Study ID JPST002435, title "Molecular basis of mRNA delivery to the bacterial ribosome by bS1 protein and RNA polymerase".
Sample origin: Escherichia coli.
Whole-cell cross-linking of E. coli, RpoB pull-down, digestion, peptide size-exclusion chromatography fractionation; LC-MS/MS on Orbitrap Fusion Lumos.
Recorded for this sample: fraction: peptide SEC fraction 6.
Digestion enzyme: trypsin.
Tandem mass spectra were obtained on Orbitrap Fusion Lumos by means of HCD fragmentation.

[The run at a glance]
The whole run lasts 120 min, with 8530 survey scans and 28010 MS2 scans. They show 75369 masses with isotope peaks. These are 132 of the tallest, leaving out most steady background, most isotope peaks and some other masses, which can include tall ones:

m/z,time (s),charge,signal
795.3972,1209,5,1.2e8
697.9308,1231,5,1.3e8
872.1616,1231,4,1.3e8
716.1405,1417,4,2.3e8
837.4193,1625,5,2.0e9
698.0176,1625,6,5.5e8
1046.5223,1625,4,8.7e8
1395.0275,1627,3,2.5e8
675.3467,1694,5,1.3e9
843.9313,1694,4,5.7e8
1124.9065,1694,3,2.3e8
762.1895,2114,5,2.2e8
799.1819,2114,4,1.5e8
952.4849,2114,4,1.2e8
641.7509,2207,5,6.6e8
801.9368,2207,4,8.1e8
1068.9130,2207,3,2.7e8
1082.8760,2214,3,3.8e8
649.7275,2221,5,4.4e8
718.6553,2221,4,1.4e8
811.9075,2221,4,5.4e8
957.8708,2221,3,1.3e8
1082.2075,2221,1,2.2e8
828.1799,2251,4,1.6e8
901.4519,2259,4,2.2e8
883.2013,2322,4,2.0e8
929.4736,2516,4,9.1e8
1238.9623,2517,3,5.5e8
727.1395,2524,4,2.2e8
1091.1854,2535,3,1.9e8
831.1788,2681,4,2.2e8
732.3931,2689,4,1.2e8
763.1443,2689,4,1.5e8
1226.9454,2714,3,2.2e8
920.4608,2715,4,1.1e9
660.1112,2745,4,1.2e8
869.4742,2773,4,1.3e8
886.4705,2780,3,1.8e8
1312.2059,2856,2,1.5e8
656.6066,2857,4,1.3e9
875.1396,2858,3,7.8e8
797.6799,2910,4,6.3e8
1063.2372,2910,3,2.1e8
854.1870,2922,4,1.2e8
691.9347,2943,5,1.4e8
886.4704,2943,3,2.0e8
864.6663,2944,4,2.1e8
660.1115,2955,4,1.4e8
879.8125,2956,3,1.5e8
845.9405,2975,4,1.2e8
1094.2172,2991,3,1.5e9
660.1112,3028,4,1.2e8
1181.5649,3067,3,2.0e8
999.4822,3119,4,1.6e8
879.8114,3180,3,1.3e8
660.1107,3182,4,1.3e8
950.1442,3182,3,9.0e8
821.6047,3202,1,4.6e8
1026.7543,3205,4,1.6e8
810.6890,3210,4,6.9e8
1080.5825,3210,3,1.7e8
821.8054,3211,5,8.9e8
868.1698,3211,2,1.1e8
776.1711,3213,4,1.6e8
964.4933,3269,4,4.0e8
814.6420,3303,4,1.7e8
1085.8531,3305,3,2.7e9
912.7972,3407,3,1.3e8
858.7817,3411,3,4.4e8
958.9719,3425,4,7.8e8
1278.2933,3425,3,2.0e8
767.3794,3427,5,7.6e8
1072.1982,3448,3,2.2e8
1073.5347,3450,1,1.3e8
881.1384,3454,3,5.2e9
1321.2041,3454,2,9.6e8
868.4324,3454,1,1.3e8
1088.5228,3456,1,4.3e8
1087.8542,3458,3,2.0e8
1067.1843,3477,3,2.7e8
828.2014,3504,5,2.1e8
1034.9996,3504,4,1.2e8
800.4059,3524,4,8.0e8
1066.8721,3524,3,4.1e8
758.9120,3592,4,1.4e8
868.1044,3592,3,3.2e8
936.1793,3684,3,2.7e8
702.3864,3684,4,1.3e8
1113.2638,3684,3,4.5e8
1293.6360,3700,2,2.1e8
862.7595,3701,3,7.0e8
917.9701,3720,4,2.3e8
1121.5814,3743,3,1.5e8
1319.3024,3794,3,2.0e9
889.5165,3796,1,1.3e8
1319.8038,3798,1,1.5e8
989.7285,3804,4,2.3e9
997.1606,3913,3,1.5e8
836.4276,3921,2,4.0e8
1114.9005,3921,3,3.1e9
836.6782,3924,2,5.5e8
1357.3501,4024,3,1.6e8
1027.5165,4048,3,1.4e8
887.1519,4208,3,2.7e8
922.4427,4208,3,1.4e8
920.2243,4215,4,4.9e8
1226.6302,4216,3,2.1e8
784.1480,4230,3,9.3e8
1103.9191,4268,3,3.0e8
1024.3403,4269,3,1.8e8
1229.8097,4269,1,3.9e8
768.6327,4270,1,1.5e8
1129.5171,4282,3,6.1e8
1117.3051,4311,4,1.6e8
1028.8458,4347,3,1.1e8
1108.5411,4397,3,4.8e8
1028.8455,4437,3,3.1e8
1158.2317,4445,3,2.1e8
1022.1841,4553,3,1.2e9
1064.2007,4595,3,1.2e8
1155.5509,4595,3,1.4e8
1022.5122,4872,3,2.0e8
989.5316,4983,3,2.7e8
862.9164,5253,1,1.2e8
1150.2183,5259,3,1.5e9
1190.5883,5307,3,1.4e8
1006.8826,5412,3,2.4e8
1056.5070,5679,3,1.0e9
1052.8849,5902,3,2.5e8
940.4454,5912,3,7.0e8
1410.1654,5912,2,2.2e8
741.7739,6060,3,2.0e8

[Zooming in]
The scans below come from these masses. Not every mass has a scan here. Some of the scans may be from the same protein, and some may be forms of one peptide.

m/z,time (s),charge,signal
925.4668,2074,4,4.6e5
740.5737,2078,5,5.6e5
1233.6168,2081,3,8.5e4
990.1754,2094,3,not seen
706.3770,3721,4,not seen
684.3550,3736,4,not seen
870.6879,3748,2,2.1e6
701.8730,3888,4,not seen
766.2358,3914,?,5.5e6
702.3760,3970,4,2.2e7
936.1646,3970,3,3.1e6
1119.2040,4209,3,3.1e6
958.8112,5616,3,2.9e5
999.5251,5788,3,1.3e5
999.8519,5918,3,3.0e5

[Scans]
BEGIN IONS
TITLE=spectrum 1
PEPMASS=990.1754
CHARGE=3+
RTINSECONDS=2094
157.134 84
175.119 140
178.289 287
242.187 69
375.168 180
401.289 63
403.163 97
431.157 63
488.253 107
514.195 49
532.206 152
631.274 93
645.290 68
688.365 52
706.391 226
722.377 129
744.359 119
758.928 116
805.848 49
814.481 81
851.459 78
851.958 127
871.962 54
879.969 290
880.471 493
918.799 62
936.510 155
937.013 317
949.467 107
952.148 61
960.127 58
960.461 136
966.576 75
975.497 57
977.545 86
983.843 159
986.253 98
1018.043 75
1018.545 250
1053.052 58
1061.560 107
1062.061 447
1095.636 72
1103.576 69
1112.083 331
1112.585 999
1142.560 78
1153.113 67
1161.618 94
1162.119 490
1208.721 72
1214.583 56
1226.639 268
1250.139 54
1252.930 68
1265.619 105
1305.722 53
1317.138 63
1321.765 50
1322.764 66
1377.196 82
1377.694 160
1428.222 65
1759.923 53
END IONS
Annotation:
175.119: y_1
1377.196: y_23^2
975.497: b_9
1142.560: b_20^2
1112.585: y_9-17
983.843: parent-18^3
1377.694: y_23^2 iso1
Best hit: TIM[+15.9949]EGQSIVNVDEIHRAARFFYQAR with an M+1 precursor
P(correct): 0.45

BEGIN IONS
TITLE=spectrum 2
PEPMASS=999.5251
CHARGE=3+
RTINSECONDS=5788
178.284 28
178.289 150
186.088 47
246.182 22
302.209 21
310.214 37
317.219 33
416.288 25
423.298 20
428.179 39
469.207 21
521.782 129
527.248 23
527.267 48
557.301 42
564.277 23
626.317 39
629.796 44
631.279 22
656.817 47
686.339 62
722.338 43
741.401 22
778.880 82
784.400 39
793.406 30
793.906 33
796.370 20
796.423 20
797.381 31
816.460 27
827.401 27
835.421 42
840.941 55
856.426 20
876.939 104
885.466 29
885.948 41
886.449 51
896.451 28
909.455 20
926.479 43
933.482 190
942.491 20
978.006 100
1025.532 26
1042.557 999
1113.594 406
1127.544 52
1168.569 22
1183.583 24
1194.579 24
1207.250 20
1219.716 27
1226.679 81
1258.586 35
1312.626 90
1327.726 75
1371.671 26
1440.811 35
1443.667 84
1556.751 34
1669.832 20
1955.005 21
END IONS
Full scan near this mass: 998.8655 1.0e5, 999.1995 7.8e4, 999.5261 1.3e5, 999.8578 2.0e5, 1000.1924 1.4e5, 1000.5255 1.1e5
Annotation:
246.182: y_2
317.219: y_3
416.288: y_4
816.460: y_8
1042.557: y_10
521.782: y_10^2
1113.594: y_11
557.301: y_11^2
1226.679: y_12
1327.726: y_13
1440.811: y_14
186.088: b_2
527.267: b_5
926.479: b_9
1183.583: b_12
1312.626: b_13
1443.667: b_14
1556.751: b_15
1669.832: b_16
1955.005: b_19
1025.532: y_10-17
796.370: b_8-17
909.455: b_9-17
Best hit: GQPMLNTAIDAAEMILTLAPETNGQVAVK
P(correct): 0.99

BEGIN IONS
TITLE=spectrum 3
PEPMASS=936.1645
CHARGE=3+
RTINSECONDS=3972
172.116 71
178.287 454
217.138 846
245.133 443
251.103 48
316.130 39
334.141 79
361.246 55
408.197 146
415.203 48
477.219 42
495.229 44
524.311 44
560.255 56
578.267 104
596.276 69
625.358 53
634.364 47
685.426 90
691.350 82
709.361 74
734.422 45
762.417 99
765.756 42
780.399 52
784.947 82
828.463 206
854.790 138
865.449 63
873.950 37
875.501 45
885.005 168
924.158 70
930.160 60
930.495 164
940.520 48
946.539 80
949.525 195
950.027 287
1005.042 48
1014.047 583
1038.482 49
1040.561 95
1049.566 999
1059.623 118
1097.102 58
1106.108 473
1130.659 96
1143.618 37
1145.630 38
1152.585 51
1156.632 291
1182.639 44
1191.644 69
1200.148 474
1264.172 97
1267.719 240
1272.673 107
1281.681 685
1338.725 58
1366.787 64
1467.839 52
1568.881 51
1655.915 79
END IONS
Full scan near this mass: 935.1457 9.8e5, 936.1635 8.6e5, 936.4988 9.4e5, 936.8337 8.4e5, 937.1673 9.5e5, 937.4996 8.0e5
Annotation:
361.246: y_3
524.311: y_4
625.358: y_5
762.417: y_6
875.501: y_7
946.539: y_8
1059.623: y_9
1130.659: y_10
1267.719: y_11
634.364: y_11^2
1366.787: y_12
1467.839: y_13
734.422: y_13^2
1568.881: y_14
784.947: y_14^2
1655.915: y_15
828.463: y_15^2
885.005: y_16^2
949.525: y_17^2
1014.047: y_18^2
1049.566: y_19^2
1106.108: y_20^2
1156.632: y_21^2
1200.148: y_22^2
1281.681: y_23^2
854.790: y_23^3
245.133: b_2
408.197: b_3
495.229: b_4
596.276: b_5
709.361: b_6
780.399: b_7
1038.482: b_9
940.520: y_17-18^2
1005.042: y_18-18^2
1040.561: y_19-18^2
1097.102: y_20-18^2
1191.644: y_22-17^2
1272.673: y_23-18^2
477.219: b_4-18
578.267: b_5-18
691.350: b_6-18
217.138: a_2
930.160: parent-18^3
930.495: parent-17^3
251.103: int. YS
950.027: y_17^2 iso1
Best hit: MIYSTLAEELSTTVHALALHTYTIK
P(correct): 0.99

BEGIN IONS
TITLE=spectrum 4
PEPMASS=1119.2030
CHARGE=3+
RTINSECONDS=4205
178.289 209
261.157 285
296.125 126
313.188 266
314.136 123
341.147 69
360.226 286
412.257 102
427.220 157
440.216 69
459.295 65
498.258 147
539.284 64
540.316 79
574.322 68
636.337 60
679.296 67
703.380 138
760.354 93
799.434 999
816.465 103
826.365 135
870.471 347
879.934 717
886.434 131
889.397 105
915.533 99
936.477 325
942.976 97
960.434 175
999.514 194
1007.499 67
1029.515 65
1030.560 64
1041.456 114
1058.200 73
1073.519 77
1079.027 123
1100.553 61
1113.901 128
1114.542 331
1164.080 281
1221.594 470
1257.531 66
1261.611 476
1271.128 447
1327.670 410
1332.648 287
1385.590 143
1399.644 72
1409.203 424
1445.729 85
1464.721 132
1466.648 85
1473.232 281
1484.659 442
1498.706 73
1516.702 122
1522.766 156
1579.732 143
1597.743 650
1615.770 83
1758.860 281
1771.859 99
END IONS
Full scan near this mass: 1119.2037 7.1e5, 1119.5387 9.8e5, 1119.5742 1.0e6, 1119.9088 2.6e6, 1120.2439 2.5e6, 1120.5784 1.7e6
Annotation:
261.157: y_2
360.226: y_3
459.295: y_4
574.322: y_5
799.434: y_7
870.471: y_8
999.514: y_9
1114.542: y_10
1261.611: y_11
1332.648: y_12
1445.729: y_13
1758.860: y_16
879.934: y_16^2
936.477: y_17^2
679.296: b_6
826.365: b_7
1041.456: b_9
1257.531: b_11
1385.590: b_12
1484.659: b_13
1597.743: b_14
1466.648: b_13-18
1579.732: b_14-18
296.125: int. PSE-18
313.188: int. VVN
314.136: int. PSE
341.147: int. PQD
427.220: int. LPSE
440.216: int. PQDV
498.258: int. PSELA
539.284: int. PQDVV
Best hit: SALEDYFSQSEQVLPSELAFDEAPQDVVNK
P(correct): 0.99

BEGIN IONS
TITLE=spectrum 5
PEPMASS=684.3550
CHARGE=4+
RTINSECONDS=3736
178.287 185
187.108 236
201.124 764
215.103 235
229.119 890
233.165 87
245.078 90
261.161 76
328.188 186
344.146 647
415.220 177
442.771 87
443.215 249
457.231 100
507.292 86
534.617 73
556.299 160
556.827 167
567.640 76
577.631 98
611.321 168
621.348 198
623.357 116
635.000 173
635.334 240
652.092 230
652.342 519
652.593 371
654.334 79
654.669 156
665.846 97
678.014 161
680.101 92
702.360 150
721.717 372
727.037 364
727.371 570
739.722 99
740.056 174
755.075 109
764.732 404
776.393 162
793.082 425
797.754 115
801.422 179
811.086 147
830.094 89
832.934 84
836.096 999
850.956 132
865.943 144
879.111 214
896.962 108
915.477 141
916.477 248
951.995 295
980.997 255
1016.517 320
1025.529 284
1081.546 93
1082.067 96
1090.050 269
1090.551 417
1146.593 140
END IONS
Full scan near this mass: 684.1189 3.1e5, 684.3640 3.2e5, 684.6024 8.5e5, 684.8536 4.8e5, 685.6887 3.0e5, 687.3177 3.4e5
Annotation: none made
Best hit: not identified

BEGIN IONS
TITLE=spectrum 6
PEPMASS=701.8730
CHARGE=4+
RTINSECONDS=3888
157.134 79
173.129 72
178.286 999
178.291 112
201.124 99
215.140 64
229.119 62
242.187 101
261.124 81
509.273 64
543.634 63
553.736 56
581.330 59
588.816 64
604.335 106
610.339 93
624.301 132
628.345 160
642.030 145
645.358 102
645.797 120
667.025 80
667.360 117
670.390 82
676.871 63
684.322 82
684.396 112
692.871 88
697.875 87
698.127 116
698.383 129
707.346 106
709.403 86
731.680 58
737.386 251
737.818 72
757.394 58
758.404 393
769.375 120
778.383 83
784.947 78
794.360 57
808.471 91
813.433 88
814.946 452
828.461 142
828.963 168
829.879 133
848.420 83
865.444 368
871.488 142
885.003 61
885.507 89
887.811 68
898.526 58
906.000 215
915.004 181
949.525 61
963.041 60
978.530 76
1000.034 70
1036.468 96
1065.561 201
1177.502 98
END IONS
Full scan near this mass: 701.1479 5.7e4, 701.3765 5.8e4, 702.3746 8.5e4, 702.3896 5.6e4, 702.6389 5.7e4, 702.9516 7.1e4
Annotation:
784.947: y_14^2
828.461: y_15^2
885.003: y_16^2
949.525: y_17^2
261.124: b_2
707.346: b_6
778.383: b_7
1036.468: b_9
242.187: y_2-18
828.963: y_15^2 iso1
885.507: y_16^2 iso1
Best hit: M[+15.9949]IYST[-18.0106]LAEELSTTVHALALHTYTIK
P(correct): 0.20
Alternatives: M[+15.9949]IYS[-18.0106]TLAEELSTTVHALALHTYTIK (0.10); M[+15.9949]IYSTLAE[-18.0106]ELSTTVHALALHTYTIK (0.05)
The peaks do not settle the modification site.

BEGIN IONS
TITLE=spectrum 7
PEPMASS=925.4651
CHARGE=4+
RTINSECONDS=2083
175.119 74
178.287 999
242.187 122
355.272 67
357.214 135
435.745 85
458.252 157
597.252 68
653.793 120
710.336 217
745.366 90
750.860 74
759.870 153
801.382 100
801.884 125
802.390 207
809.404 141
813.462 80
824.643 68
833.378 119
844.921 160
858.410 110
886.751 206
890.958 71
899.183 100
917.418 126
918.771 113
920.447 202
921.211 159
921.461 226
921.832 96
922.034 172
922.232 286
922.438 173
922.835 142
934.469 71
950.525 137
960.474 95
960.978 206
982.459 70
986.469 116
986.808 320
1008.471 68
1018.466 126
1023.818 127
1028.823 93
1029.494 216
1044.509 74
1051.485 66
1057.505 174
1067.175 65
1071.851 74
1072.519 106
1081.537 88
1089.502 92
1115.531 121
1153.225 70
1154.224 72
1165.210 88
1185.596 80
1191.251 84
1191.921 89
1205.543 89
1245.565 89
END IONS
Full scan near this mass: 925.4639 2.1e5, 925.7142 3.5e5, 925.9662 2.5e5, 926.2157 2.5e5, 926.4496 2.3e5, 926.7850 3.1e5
Annotation:
175.119: y_1
458.252: y_3
813.462: y_6
950.525: y_7
960.474: y_16^2
1057.505: y_27^3
1115.531: y_29^3
1153.225: y_30^3
242.187: b_2
355.272: b_3
1072.519: b_19^2
921.211: parent-17^4
921.461: parent-17^4 iso1
960.978: y_16^2 iso1
Best hit: KIISSPTWSGLEDEHVSYNAGYTNVHELIPWR
P(correct): 0.90

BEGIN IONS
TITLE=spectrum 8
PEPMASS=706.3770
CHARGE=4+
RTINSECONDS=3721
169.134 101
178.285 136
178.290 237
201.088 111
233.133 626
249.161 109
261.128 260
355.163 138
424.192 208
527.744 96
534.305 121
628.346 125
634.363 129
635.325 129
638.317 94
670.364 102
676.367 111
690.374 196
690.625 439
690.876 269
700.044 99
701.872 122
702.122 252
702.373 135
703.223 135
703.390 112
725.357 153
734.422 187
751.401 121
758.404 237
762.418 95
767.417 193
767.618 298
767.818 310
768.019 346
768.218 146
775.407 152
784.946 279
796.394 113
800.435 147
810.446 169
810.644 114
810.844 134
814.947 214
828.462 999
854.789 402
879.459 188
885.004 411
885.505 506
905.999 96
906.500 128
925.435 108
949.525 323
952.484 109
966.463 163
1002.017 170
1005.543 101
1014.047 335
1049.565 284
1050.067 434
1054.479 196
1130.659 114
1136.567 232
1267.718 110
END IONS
Compared with scan 3, this peptide measures about 16.01 Da heavier. Shared peaks include that scan's y_13^2, y_14^2, y_15^2, y_16^2, y_17^2, y_18^2, y_19^2 and y_23^3. Shifted by that mass: scan 3's b_6 to 725.357, b_7 to 796.394, b_9 to 1054.479.
Annotation:
762.418: y_6
1130.659: y_10
1267.718: y_11
634.363: y_11^2
734.422: y_13^2
784.946: y_14^2
828.462: y_15^2
885.004: y_16^2
949.525: y_17^2
1014.047: y_18^2
676.367: y_18^3
1049.565: y_19^2
700.044: y_19^3
800.435: y_22^3
854.789: y_23^3
261.128: b_2
424.192: b_3
725.357: b_6
796.394: b_7
925.435: b_8
1054.479: b_9
233.133: a_2
690.374: parent-64^4
701.872: parent-18^4
702.122: parent-17^4
201.088: int. AE
690.625: parent-64^4 iso1
690.876: parent-64^4 iso2
702.373: parent-17^4 iso1
885.505: y_16^2 iso1
1050.067: y_19^2 iso1
Best hit: M[+15.9949]IYSTLAEELSTTVHALALHTYTIK
P(correct): 0.99

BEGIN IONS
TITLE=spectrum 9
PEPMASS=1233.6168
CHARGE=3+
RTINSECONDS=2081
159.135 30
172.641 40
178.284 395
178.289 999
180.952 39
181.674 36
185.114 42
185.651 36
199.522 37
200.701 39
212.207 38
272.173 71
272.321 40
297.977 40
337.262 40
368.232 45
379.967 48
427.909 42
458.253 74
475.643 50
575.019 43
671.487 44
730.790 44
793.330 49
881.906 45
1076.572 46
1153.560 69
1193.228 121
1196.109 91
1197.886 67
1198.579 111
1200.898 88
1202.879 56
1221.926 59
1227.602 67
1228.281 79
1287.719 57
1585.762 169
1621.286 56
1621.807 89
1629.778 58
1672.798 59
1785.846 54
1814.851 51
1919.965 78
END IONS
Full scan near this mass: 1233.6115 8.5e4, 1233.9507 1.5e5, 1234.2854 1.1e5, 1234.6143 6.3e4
Annotation:
458.253: y_3
1919.965: y_16
1585.762: y_27^2
1672.798: y_29^2
1785.846: y_31^2
1621.286: b_29^2
337.262: b_3-18
1227.602: parent-18^3
Best hit: KIISSPTWSGLEDEHVSYNAGYTNVHELIPWR
P(correct): 0.60

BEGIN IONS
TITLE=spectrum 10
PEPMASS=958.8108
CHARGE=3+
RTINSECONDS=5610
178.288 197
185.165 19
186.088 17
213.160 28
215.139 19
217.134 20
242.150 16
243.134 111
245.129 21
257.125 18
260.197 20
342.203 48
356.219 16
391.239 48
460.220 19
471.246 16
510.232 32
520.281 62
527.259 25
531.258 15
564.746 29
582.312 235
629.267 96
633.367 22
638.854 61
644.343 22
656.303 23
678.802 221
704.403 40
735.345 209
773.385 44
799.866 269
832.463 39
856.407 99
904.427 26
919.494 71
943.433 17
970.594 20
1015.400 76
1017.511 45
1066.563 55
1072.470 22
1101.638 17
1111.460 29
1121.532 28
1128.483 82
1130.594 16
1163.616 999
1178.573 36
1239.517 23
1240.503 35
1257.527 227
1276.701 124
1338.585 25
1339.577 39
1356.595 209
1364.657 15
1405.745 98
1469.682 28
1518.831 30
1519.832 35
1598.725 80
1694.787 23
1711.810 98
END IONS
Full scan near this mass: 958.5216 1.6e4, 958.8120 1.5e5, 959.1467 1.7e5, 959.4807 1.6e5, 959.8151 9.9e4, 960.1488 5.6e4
Annotation:
260.197: y_2
391.239: y_3
520.281: y_4
633.367: y_5
704.403: y_6
832.463: y_7
919.494: y_8
1066.563: y_9
1163.616: y_10
582.312: y_10^2
1276.701: y_11
638.854: y_11^2
1405.745: y_12
1518.831: y_13
186.088: b_2
257.125: b_3
527.259: b_7
656.303: b_8
1015.400: b_11
1128.483: b_12
1257.527: b_13
1356.595: b_14
1469.682: b_15
1598.725: b_16
1711.810: b_17
510.232: b_7-17
1111.460: b_12-17
1239.517: b_13-18
1240.503: b_13-17
1338.585: b_14-18
1339.577: b_14-17
1694.787: b_17-17
185.165: int. VL-28
213.160: int. VL
215.139: int. IE-28
217.134: int. PF-28
243.134: int. IE
245.129: int. PF
342.203: int. IEV
356.219: int. LEL
460.220: int. PFSQ
471.246: int. EVLE
531.258: int. PFSQA
644.343: int. PFSQAL
1519.832: y_13 iso1
Best hit: ANAGGGVEDEDIEVLELPFSQALEMIK
P(correct): 0.99

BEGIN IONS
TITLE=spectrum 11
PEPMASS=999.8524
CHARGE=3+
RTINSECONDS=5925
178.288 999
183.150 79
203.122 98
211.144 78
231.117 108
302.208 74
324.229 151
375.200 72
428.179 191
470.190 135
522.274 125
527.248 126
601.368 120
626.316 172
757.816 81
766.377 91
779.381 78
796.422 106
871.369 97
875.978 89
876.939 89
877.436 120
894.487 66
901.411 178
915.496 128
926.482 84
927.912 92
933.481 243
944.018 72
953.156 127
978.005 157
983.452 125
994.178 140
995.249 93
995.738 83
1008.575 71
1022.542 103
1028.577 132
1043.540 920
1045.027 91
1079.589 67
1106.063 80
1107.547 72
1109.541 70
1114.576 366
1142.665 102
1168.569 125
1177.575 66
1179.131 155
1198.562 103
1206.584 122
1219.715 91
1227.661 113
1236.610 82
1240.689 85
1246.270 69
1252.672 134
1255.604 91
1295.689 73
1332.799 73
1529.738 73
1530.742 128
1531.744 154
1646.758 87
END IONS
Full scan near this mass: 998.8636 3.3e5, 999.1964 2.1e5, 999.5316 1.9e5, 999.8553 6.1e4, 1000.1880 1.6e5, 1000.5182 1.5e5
Compared with scan 2, the neutral mass is about 0.98 Da heavier. Recurring here: scan 2's b_9. Shifted by that mass, divided by the ion's charge: that scan's y_10 to 1043.540, y_10^2 to 522.274, y_11 to 1114.576, y_12 to 1227.661.
Annotation:
601.368: y_6
1043.540: y_10
522.274: y_10^2
1114.576: y_11
1227.661: y_12
1179.131: y_23^2
926.482: b_9
994.178: parent-17^3
Best hit: GQPMLNTAIDAAEMILTLAPETN[+0.9840]GQVAVK
P(correct): 0.50

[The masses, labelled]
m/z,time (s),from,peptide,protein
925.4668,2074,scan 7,KIISSPTWSGLEDEHVSYNAGYTNVHELIPWR,narG
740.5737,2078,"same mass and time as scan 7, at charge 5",KIISSPTWSGLEDEHVSYNAGYTNVHELIPWR,narG
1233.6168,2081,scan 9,KIISSPTWSGLEDEHVSYNAGYTNVHELIPWR (uncertain),"narG, if the peptide is right"
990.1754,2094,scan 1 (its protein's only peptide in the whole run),TIM[+15.9949]EGQSIVNVDEIHRAARFFYQAR with an M+1 precursor (only a guess),"rpiR, if the peptide is right (rests on one peptide)"
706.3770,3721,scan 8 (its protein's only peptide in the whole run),M[+15.9949]IYSTLAEELSTTVHALALHTYTIK,bolA (rests on one peptide)
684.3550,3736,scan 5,unlabelled,-
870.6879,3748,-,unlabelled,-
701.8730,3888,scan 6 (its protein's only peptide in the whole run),M[+15.9949]IYST[-18.0106]LAEELSTTVHALALHTYTIK (only a guess),"bolA, if the peptide is right (rests on one peptide)"
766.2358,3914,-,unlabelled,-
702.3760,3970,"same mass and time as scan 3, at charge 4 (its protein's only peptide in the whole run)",MIYSTLAEELSTTVHALALHTYTIK,bolA (rests on one peptide)
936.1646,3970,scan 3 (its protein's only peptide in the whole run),MIYSTLAEELSTTVHALALHTYTIK,bolA (rests on one peptide)
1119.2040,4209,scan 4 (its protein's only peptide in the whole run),SALEDYFSQSEQVLPSELAFDEAPQDVVNK,rpiR (rests on one peptide)
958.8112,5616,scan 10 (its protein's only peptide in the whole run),ANAGGGVEDEDIEVLELPFSQALEMIK,nudK (rests on one peptide)
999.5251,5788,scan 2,GQPMLNTAIDAAEMILTLAPETNGQVAVK,narG
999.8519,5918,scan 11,GQPMLNTAIDAAEMILTLAPETN[+0.9840]GQVAVK (uncertain),"narG, if the peptide is right"

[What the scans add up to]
- Scans 2 and 7: 2 peptides of Respiratory nitrate reductase 1 alpha chain (narG, P09152). These scans cover residues 942-970 and 1006-1037 of its 1247 residues. Scans 9 and 11 may belong here too.